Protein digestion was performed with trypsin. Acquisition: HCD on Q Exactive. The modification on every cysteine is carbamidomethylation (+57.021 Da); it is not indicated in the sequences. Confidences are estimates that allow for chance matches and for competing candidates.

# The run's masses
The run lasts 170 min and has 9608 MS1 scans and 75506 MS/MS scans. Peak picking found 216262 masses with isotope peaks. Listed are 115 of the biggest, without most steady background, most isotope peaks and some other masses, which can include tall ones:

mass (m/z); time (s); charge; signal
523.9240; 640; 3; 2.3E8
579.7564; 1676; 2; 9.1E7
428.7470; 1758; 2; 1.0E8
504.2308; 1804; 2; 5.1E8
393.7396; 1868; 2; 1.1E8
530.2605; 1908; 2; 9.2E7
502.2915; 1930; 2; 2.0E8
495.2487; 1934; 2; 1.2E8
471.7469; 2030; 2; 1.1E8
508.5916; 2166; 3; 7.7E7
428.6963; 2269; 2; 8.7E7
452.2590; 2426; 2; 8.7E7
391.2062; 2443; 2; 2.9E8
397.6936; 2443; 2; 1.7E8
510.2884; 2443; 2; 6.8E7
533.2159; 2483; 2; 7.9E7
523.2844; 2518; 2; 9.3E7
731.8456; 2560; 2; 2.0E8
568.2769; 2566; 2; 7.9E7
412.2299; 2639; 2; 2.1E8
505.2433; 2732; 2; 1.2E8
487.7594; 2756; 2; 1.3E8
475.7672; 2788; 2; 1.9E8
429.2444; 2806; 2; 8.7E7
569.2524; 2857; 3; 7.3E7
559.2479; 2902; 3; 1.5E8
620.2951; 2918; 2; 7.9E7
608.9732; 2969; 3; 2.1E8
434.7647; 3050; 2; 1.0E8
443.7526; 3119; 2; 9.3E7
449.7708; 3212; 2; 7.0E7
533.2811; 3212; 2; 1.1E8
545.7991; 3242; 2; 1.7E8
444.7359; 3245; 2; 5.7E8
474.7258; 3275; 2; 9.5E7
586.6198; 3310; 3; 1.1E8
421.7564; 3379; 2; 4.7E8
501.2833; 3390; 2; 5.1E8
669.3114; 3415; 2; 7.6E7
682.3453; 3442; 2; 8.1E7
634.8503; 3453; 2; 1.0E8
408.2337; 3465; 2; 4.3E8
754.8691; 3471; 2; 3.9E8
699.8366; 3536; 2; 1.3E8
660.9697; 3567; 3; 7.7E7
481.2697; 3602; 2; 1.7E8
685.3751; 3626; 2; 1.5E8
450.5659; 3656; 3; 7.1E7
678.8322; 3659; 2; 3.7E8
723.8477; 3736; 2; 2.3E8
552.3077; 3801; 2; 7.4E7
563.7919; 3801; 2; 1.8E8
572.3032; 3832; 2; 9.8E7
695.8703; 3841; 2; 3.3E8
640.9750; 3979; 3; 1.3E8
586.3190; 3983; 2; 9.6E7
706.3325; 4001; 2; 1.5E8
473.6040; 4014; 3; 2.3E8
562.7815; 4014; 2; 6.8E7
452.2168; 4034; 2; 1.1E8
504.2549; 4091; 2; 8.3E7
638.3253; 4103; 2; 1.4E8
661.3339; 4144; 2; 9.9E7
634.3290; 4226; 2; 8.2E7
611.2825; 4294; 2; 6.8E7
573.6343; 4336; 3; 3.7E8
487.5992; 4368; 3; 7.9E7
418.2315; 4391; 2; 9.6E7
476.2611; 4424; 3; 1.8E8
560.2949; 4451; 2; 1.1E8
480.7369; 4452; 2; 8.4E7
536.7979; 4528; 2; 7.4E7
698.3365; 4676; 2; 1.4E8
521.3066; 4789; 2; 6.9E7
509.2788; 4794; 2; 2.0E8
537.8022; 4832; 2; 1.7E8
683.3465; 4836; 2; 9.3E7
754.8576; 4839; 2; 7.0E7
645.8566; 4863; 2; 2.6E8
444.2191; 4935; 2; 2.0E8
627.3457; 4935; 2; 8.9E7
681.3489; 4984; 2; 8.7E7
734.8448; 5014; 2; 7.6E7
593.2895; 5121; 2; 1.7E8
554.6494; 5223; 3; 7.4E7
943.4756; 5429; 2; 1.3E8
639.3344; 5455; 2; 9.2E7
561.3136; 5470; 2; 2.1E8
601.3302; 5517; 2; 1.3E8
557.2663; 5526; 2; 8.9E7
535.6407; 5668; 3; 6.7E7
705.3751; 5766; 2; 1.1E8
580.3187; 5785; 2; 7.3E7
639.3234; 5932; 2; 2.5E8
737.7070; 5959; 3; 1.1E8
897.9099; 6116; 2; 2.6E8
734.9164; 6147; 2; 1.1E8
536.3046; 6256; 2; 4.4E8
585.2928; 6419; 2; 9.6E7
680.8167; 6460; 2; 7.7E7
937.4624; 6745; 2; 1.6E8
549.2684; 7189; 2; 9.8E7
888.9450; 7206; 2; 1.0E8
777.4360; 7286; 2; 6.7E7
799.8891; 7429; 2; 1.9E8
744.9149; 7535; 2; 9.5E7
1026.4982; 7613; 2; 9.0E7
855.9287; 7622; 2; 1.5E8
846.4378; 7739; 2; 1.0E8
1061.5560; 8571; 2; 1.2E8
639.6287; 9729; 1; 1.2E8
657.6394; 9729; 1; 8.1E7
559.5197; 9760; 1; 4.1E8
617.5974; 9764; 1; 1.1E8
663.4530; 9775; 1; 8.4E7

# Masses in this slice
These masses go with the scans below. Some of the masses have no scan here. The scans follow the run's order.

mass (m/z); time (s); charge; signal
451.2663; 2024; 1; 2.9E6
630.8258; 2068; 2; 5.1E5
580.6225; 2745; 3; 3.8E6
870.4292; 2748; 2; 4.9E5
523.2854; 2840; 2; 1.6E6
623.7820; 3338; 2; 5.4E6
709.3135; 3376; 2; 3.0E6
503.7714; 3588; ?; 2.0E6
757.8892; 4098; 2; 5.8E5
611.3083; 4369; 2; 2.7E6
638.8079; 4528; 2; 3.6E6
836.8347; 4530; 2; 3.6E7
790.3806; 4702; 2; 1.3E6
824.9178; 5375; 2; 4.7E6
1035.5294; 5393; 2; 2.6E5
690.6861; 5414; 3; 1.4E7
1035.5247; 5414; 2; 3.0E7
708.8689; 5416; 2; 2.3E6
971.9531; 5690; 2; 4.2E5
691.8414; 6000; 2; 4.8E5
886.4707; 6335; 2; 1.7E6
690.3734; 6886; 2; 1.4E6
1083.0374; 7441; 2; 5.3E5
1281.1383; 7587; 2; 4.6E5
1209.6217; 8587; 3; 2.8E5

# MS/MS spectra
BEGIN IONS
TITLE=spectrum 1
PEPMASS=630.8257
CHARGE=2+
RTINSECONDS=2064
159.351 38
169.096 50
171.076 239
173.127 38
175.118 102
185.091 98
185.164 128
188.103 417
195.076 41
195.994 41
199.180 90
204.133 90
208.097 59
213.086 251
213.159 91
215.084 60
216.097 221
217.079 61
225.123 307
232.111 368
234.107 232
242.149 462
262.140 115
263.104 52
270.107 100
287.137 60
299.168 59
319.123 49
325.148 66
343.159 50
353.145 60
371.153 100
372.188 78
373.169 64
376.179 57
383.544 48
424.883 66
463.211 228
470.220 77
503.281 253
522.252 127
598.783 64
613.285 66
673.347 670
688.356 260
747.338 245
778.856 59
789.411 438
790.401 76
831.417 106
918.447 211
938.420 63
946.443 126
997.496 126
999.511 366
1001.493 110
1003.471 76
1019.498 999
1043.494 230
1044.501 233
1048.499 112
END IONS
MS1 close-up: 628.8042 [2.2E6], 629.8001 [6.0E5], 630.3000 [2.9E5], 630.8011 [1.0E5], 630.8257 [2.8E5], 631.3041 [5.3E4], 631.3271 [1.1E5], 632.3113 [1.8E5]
Marked peaks: 225.123 b2-NH3 | 242.149 b2 | 262.140 y2 | 287.137 internal TGQ | 299.168 internal GQL | 372.188 y3-H2O | 373.169 y3-NH3 | 503.281 y4 | 613.285 b6-NH3 | 688.356 y6 | 789.411 y7 | 918.447 y8 | 999.511 b9 | 1001.493 y9-H2O | 1019.498 y9
Putative peptide: LQTETGQLQDK (prob. 0.95)

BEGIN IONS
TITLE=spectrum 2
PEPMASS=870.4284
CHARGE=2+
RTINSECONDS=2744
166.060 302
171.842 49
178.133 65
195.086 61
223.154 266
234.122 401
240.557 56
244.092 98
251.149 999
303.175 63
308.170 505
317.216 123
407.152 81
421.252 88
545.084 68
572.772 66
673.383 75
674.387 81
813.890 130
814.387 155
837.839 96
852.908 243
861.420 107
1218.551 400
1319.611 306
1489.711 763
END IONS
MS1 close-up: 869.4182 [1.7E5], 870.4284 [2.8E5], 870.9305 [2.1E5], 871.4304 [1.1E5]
Marked peaks: 195.086 internal HG | 223.154 a2 | 244.092 internal EN | 251.149 b2 | 308.170 b3 | 317.216 y3 | 421.252 b4 | 674.387 y6 | 813.890 y15++ | 814.387 y15++ M+1 | 861.420 precursor-H2O++ | 1218.551 y11 | 1319.611 y12 | 1489.711 y14
Putative peptide: LHGLTGENEDQTQGIK (prob. 0.90)

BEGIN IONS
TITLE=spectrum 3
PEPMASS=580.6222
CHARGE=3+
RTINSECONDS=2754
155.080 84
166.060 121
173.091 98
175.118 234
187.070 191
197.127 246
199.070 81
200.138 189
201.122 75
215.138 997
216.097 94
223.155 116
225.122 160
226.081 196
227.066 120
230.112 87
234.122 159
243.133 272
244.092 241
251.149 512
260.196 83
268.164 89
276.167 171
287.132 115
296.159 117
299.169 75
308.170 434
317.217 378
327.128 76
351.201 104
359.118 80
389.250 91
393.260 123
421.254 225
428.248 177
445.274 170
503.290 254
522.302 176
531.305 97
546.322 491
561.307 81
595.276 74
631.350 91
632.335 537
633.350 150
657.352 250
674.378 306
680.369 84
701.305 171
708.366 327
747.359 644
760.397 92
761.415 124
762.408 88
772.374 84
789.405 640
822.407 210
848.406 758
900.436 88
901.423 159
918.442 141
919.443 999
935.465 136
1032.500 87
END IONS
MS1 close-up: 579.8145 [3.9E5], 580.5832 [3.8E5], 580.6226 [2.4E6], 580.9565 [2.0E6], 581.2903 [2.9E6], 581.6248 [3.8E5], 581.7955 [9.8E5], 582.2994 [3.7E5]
Same neutral mass as scan 2, in a different charge state and at about the same time. The peaks in common include scan 2's b2, b3, b4, y3 and y6.
Marked peaks: 223.155 a2 | 251.149 b2 | 260.196 y2 | 287.132 internal TQG | 299.169 internal QGI | 308.170 b3 | 317.217 y3 | 359.118 internal NED | 393.260 a4 | 421.254 b4 | 428.248 y4-NH3 | 445.274 y4 | 522.302 b5 | 546.322 y5 | 561.307 b6-H2O | 657.352 y6-NH3 | 674.378 y6 | 680.369 a7 | 708.366 b7 | 772.374 y7-NH3 | 789.405 y7 | 822.407 b8 | 900.436 y8-H2O | 901.423 y8-NH3 | 918.442 y8 | 1032.500 y9
Putative peptide: LHGLTGENEDQTQGIK (prob. 0.99)

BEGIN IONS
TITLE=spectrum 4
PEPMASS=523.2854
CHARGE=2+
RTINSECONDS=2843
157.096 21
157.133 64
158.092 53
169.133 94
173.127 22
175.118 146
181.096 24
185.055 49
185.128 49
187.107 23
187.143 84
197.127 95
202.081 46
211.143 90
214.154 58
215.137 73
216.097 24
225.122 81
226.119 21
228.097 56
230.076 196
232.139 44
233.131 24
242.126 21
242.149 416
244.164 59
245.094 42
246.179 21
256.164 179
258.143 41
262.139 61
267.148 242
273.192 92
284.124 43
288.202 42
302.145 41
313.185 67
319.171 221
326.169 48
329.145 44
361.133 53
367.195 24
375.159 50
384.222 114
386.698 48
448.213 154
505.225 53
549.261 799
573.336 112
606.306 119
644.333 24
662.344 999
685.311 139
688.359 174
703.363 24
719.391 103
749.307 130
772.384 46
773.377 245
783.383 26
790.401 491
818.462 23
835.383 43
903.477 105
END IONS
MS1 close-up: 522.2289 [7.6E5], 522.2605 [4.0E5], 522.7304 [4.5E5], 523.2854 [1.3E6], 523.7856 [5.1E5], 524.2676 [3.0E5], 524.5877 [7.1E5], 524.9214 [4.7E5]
Marked peaks: 157.133 internal AL-CO | 158.092 y1-NH3 | 175.118 y1 | 185.128 internal AL | 187.143 internal IT-CO | 197.127 internal IT-H2O | 214.154 internal LQ-CO | 215.137 internal IT | 232.139 y2 | 242.149 internal LQ | 256.164 b3 | 302.145 y3-NH3 | 313.185 internal ALQ | 319.171 y3 | 367.195 b4-NH3 | 384.222 b4 | 386.698 y7-H2O++ | 448.213 y4 | 549.261 y5 | 644.333 y6-H2O | 662.344 y6 | 772.384 y7-H2O | 773.377 y7-NH3 | 790.401 y7 | 903.477 y8
Putative peptide: AALQITESGR (prob. 0.99)

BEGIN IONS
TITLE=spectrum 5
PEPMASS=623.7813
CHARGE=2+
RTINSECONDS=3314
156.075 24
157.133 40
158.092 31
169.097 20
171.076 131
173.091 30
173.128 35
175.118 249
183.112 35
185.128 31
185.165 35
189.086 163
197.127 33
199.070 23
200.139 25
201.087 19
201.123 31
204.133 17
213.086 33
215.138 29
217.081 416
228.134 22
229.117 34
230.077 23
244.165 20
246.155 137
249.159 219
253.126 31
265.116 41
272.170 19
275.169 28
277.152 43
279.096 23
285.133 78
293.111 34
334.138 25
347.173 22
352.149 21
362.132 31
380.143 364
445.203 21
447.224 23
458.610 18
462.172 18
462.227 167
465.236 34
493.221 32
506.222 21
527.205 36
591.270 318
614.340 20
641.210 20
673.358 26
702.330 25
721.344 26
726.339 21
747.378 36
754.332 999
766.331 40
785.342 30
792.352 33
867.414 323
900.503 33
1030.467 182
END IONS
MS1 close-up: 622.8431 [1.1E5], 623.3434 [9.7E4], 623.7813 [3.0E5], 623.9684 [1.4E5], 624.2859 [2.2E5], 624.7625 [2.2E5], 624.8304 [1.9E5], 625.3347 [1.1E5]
Marked peaks: 158.092 y1-NH3 | 173.091 internal EA-CO | 175.118 y1 | 189.086 a2 | 199.070 b2-H2O | 201.087 internal EA | 217.081 b2 | 246.155 y2 | 249.159 internal YI-CO | 265.116 internal YE-CO | 277.152 internal YI | 279.096 internal DY | 293.111 internal YE | 352.149 a3 | 362.132 b3-H2O | 380.143 b3 | 445.203 y4-NH3 | 462.227 y4 | 493.221 b4 | 591.270 y5 | 754.332 y6 | 867.414 y7 | 1030.467 y8
Putative peptide: TDYIYESEAR (prob. 0.99)

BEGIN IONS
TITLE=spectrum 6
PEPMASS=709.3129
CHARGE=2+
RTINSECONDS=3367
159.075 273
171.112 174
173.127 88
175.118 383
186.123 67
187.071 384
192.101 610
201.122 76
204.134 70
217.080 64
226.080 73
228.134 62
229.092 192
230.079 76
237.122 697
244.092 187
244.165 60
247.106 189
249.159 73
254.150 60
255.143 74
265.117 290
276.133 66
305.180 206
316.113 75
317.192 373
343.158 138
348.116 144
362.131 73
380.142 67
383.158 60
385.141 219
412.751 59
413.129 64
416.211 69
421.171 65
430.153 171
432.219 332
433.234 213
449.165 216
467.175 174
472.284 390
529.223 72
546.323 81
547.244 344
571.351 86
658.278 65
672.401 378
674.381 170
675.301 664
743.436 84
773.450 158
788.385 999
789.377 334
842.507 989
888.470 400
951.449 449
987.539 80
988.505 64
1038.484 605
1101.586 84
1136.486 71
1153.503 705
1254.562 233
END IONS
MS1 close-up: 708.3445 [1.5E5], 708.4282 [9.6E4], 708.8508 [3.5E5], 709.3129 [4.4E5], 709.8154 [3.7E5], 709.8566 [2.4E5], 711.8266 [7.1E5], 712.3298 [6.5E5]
Marked peaks: 159.075 internal DA-CO | 175.118 y1 | 187.071 internal DA | 217.080 internal TD | 237.122 a2 | 244.092 internal QD | 247.106 b2-H2O | 265.117 b2 | 317.192 y3 | 362.131 b3-H2O | 380.142 b3 | 430.153 internal QDDA | 432.219 y4 | 449.165 b4-H2O | 467.175 b4 | 547.244 y5 | 658.278 y6-NH3 | 675.301 y6 | 788.385 y7 | 951.449 y8 | 1038.484 y9 | 1136.486 y10-NH3 | 1153.503 y10 | 1254.562 y11
Putative peptide: YTDSYLQDDAAR (prob. 0.99)

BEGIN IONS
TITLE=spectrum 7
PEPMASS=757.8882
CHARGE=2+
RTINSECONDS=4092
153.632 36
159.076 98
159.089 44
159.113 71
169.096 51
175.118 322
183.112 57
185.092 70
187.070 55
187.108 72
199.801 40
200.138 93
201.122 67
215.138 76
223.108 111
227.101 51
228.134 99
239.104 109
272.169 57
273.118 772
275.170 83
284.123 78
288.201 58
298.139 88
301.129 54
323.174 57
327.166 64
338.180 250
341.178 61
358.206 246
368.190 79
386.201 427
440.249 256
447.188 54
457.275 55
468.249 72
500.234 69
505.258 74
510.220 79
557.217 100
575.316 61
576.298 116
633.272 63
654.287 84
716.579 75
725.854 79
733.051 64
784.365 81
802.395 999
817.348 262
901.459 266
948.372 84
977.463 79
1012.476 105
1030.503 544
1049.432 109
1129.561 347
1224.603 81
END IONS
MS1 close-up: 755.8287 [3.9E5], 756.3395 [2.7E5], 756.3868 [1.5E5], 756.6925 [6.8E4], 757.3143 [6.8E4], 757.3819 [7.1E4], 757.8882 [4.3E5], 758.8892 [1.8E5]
Marked peaks: 159.076 b2 | 187.108 y2-NH3 | 200.138 internal NL-CO | 227.101 internal PE | 228.134 internal NL | 273.118 b3 | 275.170 y3 | 298.139 internal PEA | 358.206 a4 | 368.190 b4-H2O | 386.201 b4 | 468.249 b5-NH3 | 505.258 y5 | 576.298 y6 | 802.395 y8 | 901.459 y9 | 1012.476 y10-H2O | 1030.503 y10 | 1129.561 y11
Putative peptide: TGNLVEVPEATEAGK (prob. 0.99)

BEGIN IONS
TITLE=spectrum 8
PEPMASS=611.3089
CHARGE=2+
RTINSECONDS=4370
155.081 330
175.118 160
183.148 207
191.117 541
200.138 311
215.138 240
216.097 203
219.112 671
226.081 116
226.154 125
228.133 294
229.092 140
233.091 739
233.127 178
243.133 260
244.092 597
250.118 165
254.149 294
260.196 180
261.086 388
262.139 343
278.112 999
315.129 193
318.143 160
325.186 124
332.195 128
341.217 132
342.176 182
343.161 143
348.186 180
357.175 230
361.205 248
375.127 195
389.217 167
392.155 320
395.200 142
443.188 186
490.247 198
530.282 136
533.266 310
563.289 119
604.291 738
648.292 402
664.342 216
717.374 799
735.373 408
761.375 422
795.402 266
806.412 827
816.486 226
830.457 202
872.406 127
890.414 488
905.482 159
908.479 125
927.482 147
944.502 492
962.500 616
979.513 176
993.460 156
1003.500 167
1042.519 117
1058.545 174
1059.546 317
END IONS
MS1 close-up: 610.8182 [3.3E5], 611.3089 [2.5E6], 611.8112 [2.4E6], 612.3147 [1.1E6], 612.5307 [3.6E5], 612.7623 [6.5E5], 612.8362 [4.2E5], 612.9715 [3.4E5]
Marked peaks: 191.117 a2 | 219.112 b2 | 332.195 b3 | 348.186 y3 | 533.266 y5 | 648.292 y6 | 761.375 y7 | 872.406 y8-H2O | 890.414 y8 | 1003.500 y9
Putative peptide: AFIELN[+0.9840]GQNSK (prob. 0.99)

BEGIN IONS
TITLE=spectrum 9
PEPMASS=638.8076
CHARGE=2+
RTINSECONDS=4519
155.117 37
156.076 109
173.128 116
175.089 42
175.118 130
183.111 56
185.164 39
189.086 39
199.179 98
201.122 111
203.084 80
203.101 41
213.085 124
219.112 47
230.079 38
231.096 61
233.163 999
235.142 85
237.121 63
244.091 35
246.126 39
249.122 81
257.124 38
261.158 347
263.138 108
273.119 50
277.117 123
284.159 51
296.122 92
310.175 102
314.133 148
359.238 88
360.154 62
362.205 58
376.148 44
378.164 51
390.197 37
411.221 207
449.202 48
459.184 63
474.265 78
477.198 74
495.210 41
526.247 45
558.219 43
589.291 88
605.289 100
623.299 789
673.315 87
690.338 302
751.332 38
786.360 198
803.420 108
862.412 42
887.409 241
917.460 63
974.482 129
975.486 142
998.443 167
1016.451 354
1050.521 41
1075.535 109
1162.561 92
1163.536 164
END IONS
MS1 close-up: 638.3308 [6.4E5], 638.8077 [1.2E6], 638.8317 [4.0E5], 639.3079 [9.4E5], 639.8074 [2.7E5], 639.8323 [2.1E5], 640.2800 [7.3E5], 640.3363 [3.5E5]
Marked peaks: 203.101 internal ET-CO | 213.085 internal PD | 231.096 internal ET | 233.163 a2 | 249.122 internal FE-CO | 261.158 b2 | 277.117 internal FE | 296.122 internal PDT-H2O | 310.175 y2 | 314.133 internal PDT | 360.154 internal FET-H2O | 362.205 a3 | 376.148 internal YPD | 378.164 internal FET | 390.197 b3 | 411.221 y3 | 477.198 internal TYPD | 526.247 y4 | 605.289 y5-H2O | 623.299 y5 | 786.360 y6 | 887.409 y7 | 998.443 y8-H2O | 1016.451 y8
Putative peptide: LFETYPDTYK (prob. 0.99)

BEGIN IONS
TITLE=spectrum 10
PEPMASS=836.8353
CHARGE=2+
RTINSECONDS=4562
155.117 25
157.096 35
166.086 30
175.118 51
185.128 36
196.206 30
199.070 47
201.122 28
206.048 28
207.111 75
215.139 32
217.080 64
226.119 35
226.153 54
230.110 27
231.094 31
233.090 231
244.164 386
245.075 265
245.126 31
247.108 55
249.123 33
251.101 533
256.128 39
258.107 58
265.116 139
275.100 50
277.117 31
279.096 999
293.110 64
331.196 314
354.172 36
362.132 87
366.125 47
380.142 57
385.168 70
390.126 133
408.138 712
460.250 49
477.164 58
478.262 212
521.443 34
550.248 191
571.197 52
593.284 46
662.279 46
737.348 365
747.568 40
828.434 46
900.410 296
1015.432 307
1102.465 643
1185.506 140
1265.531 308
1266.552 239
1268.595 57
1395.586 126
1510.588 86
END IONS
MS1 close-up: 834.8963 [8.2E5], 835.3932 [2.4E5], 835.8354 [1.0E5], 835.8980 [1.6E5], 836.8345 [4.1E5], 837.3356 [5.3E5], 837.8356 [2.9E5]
Marked peaks: 217.080 internal DE-CO | 226.153 y2-H2O | 244.164 y2 | 245.075 internal DE | 251.101 a2 | 265.116 internal EY-CO | 275.100 internal EY-H2O | 279.096 b2 | 293.110 internal EY | 331.196 y3 | 366.125 internal YSD | 380.142 a3 | 390.126 b3-H2O | 408.138 b3 | 460.250 y4-H2O | 478.262 y4 | 571.197 b4 | 593.284 y5 | 737.348 y7 | 900.410 y8 | 1015.432 y9 | 1102.465 y10 | 1265.531 y11
Putative peptide: YDEYSDYGSDFSPK (prob. 0.99)

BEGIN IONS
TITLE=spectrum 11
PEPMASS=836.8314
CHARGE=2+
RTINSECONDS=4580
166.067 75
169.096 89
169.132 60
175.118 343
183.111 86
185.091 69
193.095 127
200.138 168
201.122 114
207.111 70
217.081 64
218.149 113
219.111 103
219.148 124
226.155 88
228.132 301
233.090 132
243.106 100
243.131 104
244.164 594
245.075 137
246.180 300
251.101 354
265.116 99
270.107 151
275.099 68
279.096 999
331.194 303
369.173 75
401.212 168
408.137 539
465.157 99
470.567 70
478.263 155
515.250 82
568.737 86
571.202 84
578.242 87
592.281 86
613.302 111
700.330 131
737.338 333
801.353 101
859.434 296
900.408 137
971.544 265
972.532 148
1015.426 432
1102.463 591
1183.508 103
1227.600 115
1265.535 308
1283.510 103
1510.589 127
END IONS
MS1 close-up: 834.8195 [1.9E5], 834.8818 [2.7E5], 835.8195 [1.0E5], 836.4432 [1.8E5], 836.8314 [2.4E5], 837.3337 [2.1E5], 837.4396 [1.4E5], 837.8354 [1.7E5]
Same precursor as scan 10 and at about the same time. Recurring here: that scan's y2, y3, y4, y7, y8, y9, y10 and y11.
Marked peaks: 185.091 internal SP | 217.081 internal DE-CO | 226.155 y2-H2O | 244.164 y2 | 245.075 internal DE | 251.101 a2 | 279.096 b2 | 331.194 y3 | 369.173 y7++ | 408.137 b3 | 478.263 y4 | 571.202 b4 | 737.338 y7 | 900.408 y8 | 1015.426 y9 | 1102.463 y10 | 1265.535 y11
Putative peptide: YDEYSDYGSDFSPK (prob. 0.90)

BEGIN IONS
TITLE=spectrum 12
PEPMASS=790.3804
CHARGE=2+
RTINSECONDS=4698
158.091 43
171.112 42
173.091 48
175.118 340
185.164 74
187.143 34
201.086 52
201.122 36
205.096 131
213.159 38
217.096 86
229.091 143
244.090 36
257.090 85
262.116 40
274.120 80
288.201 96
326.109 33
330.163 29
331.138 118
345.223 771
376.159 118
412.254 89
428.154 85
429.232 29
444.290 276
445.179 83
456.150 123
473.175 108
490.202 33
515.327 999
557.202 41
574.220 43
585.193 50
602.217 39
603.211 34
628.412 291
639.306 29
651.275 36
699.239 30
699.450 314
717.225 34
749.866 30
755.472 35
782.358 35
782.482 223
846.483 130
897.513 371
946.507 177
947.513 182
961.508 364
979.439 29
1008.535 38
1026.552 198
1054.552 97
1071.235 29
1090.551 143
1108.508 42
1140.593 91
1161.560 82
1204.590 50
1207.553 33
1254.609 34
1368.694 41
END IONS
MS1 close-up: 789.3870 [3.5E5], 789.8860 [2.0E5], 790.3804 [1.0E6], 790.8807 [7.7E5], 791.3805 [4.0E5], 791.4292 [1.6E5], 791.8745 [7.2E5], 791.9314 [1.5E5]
Marked peaks: 158.091 y1-NH3 | 171.112 internal AV | 175.118 y1 | 205.096 b2 | 229.091 internal NN | 244.090 internal NE | 262.116 b3 | 288.201 y2 | 345.223 y3 | 376.159 b4 | 444.290 y4 | 473.175 b5-NH3 | 490.202 b5 | 515.327 y5 | 602.217 b6-NH3 | 628.412 y6 | 699.450 y7 | 782.482 y8-CH4SO | 846.483 y8 | 897.513 y9-CH4SO | 961.508 y9 | 1026.552 y10-CH4SO | 1090.551 y10 | 1140.593 y11-CH4SO | 1204.590 y11
Putative peptide: FGGNNEDM[+15.9949]AIAVGIR (prob. 0.99)

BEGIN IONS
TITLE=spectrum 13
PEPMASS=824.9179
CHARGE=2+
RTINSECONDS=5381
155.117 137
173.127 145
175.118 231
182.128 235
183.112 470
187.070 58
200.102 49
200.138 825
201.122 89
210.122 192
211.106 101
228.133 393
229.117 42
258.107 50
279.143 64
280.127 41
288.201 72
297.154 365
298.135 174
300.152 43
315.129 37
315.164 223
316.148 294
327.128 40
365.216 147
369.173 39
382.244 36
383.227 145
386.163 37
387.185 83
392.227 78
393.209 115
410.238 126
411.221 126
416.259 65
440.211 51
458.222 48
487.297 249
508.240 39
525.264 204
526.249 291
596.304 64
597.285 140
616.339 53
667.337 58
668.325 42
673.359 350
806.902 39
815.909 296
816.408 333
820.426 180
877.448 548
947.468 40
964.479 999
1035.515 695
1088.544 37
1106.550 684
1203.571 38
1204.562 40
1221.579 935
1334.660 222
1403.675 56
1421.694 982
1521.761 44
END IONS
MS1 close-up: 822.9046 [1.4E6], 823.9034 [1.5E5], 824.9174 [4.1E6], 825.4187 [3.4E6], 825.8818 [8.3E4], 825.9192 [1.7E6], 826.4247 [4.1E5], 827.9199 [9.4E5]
Marked peaks: 173.127 internal SI-CO | 175.118 y1 | 183.112 internal SI-H2O | 187.070 internal DA | 200.102 internal AQ | 200.138 a2 | 201.122 internal SI | 210.122 b2-H2O | 211.106 b2-NH3 | 228.133 b2 | 229.117 internal ID | 258.107 internal DAA | 288.201 y2 | 297.154 b3-H2O | 298.135 b3-NH3 | 300.152 internal IDA | 315.164 b3 | 316.148 internal SID | 386.163 internal GEAQ | 387.185 internal SIDA | 410.238 b4-H2O | 411.221 b4-NH3 | 416.259 y3 | 487.297 y4 | 525.264 b5-H2O | 526.249 b5-NH3 | 596.304 b6-H2O | 597.285 b6-NH3 | 616.339 y5 | 667.337 b7-H2O | 668.325 b7-NH3 | 673.359 y6 | 815.909 precursor-H2O++ | 816.408 precursor-NH3++ | 820.426 y7 | 877.448 y8 | 964.479 y9 | 1035.515 y10 | 1088.544 y11-H2O | 1106.550 y11 | 1203.571 y12-H2O | 1204.562 y12-NH3 | 1221.579 y12 | 1334.660 y13 | 1403.675 y14-H2O | 1421.694 y14
Putative peptide: QVSIDAASGFGEAQIR (prob. 0.99)

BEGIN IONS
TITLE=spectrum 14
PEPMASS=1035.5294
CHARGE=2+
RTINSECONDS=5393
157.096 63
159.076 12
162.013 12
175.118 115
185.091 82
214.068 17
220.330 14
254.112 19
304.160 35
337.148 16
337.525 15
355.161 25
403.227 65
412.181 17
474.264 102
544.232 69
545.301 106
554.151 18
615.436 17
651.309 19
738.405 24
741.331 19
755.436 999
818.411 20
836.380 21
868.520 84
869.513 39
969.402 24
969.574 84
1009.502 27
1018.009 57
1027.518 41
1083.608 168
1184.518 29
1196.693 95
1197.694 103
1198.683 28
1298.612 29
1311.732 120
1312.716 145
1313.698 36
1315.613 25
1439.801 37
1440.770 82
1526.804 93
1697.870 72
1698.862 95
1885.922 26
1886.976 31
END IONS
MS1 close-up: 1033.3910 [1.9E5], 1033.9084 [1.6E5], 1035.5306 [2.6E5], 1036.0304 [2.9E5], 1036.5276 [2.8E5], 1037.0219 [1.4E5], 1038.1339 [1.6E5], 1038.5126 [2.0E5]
Marked peaks: 157.096 a2 | 159.076 internal TG | 175.118 y1 | 185.091 b2 | 254.112 b3-H2O | 304.160 y2 | 355.161 b4-H2O | 403.227 y3 | 412.181 b5-H2O | 474.264 y4 | 544.232 b6 | 545.301 y5 | 738.405 y7-NH3 | 755.436 y7 | 868.520 y8 | 969.574 y9 | 1083.608 y10 | 1184.518 b12-H2O | 1196.693 y11 | 1197.694 y11 M+1 | 1315.613 b13 | 1526.804 y14 | 1697.870 y16 | 1698.862 y16 M+1
Putative peptide: SPSTGNSQDLNTIPIAAVER (prob. 0.99)

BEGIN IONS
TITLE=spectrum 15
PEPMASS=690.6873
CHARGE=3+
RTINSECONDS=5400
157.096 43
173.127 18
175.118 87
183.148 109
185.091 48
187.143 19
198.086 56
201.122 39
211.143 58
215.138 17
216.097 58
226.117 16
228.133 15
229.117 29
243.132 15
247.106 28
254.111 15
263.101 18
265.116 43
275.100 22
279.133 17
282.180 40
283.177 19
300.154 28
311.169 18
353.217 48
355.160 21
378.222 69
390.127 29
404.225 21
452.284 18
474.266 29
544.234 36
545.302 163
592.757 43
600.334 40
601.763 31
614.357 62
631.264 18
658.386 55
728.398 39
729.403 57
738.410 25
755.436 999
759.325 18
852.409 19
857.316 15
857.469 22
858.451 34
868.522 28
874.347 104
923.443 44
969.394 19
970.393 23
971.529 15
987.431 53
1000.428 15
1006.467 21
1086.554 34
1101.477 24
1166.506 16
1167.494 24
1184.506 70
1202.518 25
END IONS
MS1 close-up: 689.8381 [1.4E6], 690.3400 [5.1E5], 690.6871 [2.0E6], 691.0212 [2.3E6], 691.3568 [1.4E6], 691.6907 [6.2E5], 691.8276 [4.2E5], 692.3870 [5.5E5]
The same neutral mass as scan 14, at another charge and at about the same time. The peaks in common include scan 14's b2, b6, y1, y4, y5, y7 and y8.
Marked peaks: 157.096 a2 | 175.118 y1 | 183.148 internal IP-CO | 185.091 b2 | 187.143 internal TI-CO | 198.086 internal SQ-H2O | 201.122 internal DL-CO | 211.143 internal IP | 215.138 internal TI | 216.097 internal SQ | 228.133 internal LN | 229.117 internal DL | 254.111 b3-H2O | 282.180 internal PIA | 300.154 internal AVE | 353.217 internal PIAA | 355.160 b4-H2O | 378.222 y7++ | 452.284 internal PIAAV | 474.266 y4 | 544.234 b6 | 545.302 y5 | 631.264 b7 | 658.386 y6 | 738.410 y7-NH3 | 755.436 y7 | 759.325 b8 | 857.316 b9-NH3 | 868.522 y8 | 874.347 b9 | 987.431 b10 | 1101.477 b11 | 1184.506 b12-H2O | 1202.518 b12
Putative peptide: SPSTGNSQDLNTIPIAAVER (prob. 0.99)

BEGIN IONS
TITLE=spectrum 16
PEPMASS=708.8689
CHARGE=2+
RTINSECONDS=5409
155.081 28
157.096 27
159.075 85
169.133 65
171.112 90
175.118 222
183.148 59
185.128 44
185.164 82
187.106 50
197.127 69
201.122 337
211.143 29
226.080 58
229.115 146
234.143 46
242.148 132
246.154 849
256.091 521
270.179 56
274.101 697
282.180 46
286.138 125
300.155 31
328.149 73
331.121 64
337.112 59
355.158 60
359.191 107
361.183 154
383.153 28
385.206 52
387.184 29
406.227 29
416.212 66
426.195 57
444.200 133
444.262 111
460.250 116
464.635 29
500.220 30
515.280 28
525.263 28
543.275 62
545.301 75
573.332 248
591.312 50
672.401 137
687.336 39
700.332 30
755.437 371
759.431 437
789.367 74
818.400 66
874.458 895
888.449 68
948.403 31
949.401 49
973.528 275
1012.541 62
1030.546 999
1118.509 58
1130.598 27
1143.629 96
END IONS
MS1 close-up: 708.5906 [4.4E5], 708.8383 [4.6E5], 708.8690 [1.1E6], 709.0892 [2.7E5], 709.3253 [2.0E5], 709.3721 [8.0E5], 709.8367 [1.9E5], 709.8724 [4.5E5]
Marked peaks: 157.096 internal GV | 159.075 b2 | 171.112 internal LG | 175.118 y1 | 187.106 internal SV | 201.122 internal DL-CO | 229.115 internal DL | 246.154 y2 | 256.091 b3-H2O | 270.179 internal LGV | 274.101 b3 | 286.138 internal DLG | 359.191 a4 | 361.183 y3 | 385.206 internal DLGV | 387.184 b4 | 426.195 b5-H2O | 460.250 y4 | 515.280 a6 | 525.263 b6-H2O | 543.275 b6 | 573.332 y5 | 672.401 y6 | 759.431 y7 | 874.458 y8 | 973.528 y9 | 1012.541 y10-H2O | 1030.546 y10 | 1143.629 y11
Putative peptide: ASDLGVDSVIVDAR (prob. 0.99)

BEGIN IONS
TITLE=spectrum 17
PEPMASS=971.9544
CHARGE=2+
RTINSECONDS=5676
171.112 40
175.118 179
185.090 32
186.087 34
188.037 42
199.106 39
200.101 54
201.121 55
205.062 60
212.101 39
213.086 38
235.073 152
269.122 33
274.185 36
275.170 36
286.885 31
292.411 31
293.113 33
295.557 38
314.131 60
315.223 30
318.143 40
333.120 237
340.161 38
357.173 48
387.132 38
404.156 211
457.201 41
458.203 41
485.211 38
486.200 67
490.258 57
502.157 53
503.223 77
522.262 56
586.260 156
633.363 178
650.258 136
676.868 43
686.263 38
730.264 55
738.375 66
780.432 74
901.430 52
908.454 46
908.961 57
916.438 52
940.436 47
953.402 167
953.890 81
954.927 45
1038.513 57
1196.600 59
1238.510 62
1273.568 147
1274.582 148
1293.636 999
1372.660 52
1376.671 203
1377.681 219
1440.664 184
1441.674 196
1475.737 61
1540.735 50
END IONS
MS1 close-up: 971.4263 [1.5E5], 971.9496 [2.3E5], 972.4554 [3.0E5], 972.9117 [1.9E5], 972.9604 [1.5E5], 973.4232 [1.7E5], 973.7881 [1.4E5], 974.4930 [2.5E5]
Marked peaks: 171.112 internal AV | 175.118 y1 | 185.090 internal PS | 200.101 internal QA | 205.062 b2 | 269.122 b3-CH4SO | 274.185 y2 | 318.143 internal AVM[+15.9949] | 333.120 b3 | 340.161 b4-CH4SO | 387.132 b4-NH3 | 404.156 b4 | 485.211 b5-H2O | 486.200 b5-NH3 | 503.223 b5 | 586.260 b6-CH4SO | 633.363 y5 | 650.258 b6 | 780.432 y6 | 1038.513 y8 | 1196.600 y10 | 1293.636 y11 | 1376.671 y12-CH4SO | 1377.681 y12-CH4SO M+1 | 1440.664 y12 | 1441.674 y12 M+1 | 1475.737 y13-CH4SO
Putative peptide: GM[+15.9949]QAVM[+15.9949]PSAEEFPYVVR (prob. 0.99)

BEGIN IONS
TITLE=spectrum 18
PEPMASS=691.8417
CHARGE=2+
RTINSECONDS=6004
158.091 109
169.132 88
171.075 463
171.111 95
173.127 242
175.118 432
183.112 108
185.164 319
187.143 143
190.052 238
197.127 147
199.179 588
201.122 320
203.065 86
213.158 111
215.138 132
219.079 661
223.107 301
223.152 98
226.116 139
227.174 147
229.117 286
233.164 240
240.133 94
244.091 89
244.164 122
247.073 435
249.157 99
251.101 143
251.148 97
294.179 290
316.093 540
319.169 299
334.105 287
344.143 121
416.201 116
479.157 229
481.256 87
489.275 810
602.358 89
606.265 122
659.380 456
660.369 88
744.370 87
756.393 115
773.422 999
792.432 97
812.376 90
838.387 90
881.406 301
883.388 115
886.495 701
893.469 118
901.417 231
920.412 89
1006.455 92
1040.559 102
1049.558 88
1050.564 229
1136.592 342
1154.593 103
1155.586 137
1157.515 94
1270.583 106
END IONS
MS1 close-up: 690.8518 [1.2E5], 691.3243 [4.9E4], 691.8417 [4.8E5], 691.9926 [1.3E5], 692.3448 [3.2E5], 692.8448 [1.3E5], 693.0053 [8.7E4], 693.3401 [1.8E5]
Marked peaks: 158.091 y1-NH3 | 171.111 internal GI | 173.127 internal IS-CO | 175.118 y1 | 183.112 internal IS-H2O | 201.122 internal IS | 219.079 a2 | 223.107 internal SY-CO | 247.073 b2 | 251.101 internal SY | 316.093 b3-H2O | 319.169 y3 | 334.105 b3 | 479.157 b4-H2O | 489.275 y5 | 602.358 y6 | 659.380 y7 | 756.393 y8-NH3 | 773.422 y8 | 1049.558 y10 | 1136.592 y11
Putative peptide: DMSYLNGIGISGR (prob. 0.99)

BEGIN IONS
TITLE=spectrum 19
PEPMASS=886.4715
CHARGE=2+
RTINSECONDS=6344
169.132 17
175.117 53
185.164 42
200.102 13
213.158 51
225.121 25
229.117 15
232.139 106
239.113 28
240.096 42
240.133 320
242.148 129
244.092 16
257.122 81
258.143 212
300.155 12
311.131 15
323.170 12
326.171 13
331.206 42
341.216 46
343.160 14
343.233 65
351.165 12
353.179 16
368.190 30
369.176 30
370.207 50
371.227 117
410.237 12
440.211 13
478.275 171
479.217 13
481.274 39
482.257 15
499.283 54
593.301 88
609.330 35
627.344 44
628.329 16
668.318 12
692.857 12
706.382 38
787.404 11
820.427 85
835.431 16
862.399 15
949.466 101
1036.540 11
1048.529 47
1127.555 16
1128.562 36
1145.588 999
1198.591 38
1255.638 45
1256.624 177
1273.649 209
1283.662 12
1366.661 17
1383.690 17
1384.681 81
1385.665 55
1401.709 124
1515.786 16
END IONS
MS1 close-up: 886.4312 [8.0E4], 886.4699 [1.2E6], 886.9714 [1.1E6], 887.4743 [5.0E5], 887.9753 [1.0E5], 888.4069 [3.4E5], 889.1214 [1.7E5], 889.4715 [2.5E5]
Marked peaks: 175.117 y1 | 185.164 internal VL-CO | 213.158 internal VL | 229.117 internal VE | 232.139 y2 | 240.133 b3-H2O | 242.148 internal LQ | 244.092 internal EN | 257.122 internal QQ | 258.143 b3 | 326.171 internal PVE | 331.206 y3 | 341.216 internal VLQ | 343.160 internal VEN | 343.233 a4 | 370.207 internal LQQ | 371.227 b4 | 440.211 internal PVEN | 478.275 y4 | 481.274 b5-H2O | 482.257 b5-NH3 | 499.283 b5 | 593.301 y5 | 609.330 b6-H2O | 627.344 b6 | 628.329 y11-H2O++ | 668.318 internal PVENID | 706.382 y6 | 820.427 y7 | 949.466 y8 | 1048.529 y9 | 1128.562 y10-NH3 | 1145.588 y10 | 1255.638 y11-H2O | 1256.624 y11-NH3 | 1273.649 y11 | 1383.690 y12-H2O | 1384.681 y12-NH3 | 1401.709 y12
Putative peptide: ASVLQQPVENIDFVGR (prob. 0.99)

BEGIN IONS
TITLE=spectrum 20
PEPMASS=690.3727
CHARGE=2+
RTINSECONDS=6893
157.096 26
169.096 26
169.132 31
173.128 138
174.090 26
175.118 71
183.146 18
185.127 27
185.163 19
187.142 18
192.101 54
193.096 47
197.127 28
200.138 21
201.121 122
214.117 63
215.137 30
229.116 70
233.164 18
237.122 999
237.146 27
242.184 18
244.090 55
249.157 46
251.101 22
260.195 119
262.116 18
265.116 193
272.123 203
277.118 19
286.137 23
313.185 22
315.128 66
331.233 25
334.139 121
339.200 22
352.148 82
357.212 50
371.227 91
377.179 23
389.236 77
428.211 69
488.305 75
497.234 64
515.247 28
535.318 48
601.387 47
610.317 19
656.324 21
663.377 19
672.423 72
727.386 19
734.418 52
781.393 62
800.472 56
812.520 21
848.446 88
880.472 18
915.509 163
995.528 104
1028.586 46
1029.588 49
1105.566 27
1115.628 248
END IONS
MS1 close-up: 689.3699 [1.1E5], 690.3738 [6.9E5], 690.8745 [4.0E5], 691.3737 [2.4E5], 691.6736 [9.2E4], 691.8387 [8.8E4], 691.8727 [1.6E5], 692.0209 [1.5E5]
Marked peaks: 157.096 b2 | 242.184 y2-H2O | 260.195 y2 | 272.123 b3 | 331.233 y3 | 535.318 y5 | 663.377 y6 | 734.418 y7 | 848.446 y8 | 995.528 y9
Putative peptide: VGDLFNAQGFALK (prob. 0.90)

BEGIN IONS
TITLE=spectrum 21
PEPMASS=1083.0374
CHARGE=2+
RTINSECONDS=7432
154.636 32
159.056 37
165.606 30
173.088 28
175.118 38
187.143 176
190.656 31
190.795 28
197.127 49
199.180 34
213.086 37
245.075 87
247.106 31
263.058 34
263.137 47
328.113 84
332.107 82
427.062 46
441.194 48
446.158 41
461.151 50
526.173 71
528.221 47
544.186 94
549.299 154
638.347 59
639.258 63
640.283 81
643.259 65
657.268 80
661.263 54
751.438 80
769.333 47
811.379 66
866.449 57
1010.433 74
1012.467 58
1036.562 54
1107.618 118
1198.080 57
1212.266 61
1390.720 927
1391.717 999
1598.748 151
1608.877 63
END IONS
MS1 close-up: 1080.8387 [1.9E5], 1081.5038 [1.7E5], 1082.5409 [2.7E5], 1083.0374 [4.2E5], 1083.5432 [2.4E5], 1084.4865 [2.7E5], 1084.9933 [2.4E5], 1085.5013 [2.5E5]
Marked peaks: 332.107 internal SED | 461.151 internal SEDE | 638.347 y5 | 643.259 b6-H2O | 661.263 b6 | 751.438 y6 | 866.449 y7 | 1036.562 y9 | 1107.618 y10 | 1390.720 y13 | 1391.717 y13 M+1
Putative peptide: VSEDETLPGEAGIDIYNLTK selected as M+1 (prob. 0.90)

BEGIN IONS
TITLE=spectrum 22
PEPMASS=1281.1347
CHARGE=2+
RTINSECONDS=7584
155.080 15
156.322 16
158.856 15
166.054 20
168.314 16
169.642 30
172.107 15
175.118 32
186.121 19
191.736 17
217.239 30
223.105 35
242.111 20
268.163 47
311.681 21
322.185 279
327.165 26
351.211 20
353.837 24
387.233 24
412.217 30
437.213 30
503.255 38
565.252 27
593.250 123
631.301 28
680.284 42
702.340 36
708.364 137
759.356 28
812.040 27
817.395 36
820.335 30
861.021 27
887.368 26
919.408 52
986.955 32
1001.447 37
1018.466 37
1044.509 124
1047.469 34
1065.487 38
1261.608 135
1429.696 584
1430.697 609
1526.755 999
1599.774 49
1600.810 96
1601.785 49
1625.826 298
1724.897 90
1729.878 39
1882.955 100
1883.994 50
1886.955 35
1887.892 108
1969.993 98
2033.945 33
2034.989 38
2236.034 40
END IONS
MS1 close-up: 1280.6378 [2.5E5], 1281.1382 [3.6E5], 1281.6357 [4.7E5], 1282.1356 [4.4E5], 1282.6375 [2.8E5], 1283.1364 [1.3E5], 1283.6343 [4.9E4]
Marked peaks: 175.118 y1 | 242.111 b3-H2O | 268.163 internal PGI | 322.185 y2 | 437.213 y3 | 708.364 y6 | 1047.469 y9-H2O | 1065.487 y9 | 1261.608 y11 | 1429.696 y13 | 1430.697 y13 M+1
Putative peptide: GTTPGIFSAEGLPAPVNQDGITDFR selected as M+1 (prob. 0.90)

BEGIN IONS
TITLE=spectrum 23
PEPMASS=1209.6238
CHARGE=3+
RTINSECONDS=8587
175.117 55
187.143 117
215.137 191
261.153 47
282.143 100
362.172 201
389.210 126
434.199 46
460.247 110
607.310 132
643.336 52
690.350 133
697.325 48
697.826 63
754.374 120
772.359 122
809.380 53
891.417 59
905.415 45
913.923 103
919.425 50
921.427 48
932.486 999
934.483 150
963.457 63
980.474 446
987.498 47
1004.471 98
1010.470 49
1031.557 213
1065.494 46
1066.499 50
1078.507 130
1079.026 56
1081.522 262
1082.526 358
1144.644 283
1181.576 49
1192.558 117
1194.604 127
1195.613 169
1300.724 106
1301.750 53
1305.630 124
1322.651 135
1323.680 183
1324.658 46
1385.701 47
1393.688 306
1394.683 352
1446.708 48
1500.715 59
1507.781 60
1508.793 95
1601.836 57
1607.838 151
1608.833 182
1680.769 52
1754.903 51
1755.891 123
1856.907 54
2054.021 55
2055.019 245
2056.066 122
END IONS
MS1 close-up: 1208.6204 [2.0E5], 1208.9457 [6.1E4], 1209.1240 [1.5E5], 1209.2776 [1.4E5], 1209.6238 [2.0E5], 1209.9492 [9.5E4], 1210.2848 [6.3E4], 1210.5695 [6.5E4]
Marked peaks: 175.117 y1 | 434.199 internal GTQF | 690.350 y6-NH3 | 772.359 b7 | 919.425 b8 | 932.486 y8 | 1031.557 y9 | 1066.499 b9 | 1144.644 y10 | 1300.724 y12 | 2056.066 y19-H2O
Putative peptide: APSM[+15.9949]QQLFFNNVGTQFVVNDAGVLVPQQVGTFR selected as M+2 (prob. 0.65); else APSM[+15.9949]QQLFFNNVGTQFVVN[+0.9840]DAGVLVPQQVGTFR selected as M+1 (prob. 0.25)

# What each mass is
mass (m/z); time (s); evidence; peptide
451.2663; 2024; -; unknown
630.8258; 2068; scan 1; LQTETGQLQDK
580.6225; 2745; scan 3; LHGLTGENEDQTQGIK
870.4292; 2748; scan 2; LHGLTGENEDQTQGIK
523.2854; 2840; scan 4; AALQITESGR
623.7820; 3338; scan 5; TDYIYESEAR
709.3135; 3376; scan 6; YTDSYLQDDAAR
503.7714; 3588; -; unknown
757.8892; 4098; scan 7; TGNLVEVPEATEAGK
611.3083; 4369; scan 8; AFIELN[+0.9840]GQNSK
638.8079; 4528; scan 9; LFETYPDTYK
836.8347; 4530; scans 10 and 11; YDEYSDYGSDFSPK
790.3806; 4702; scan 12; FGGNNEDM[+15.9949]AIAVGIR
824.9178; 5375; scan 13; QVSIDAASGFGEAQIR
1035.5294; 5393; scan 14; SPSTGNSQDLNTIPIAAVER
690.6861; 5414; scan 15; SPSTGNSQDLNTIPIAAVER
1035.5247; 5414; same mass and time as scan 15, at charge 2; SPSTGNSQDLNTIPIAAVER
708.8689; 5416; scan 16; ASDLGVDSVIVDAR
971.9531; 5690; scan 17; GM[+15.9949]QAVM[+15.9949]PSAEEFPYVVR
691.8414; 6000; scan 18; DMSYLNGIGISGR
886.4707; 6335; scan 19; ASVLQQPVENIDFVGR
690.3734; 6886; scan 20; VGDLFNAQGFALK
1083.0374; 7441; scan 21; VSEDETLPGEAGIDIYNLTK selected as M+1
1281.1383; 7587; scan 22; GTTPGIFSAEGLPAPVNQDGITDFR selected as M+1
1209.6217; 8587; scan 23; APSM[+15.9949]QQLFFNNVGTQFVVNDAGVLVPQQVGTFR selected as M+2 (uncertain)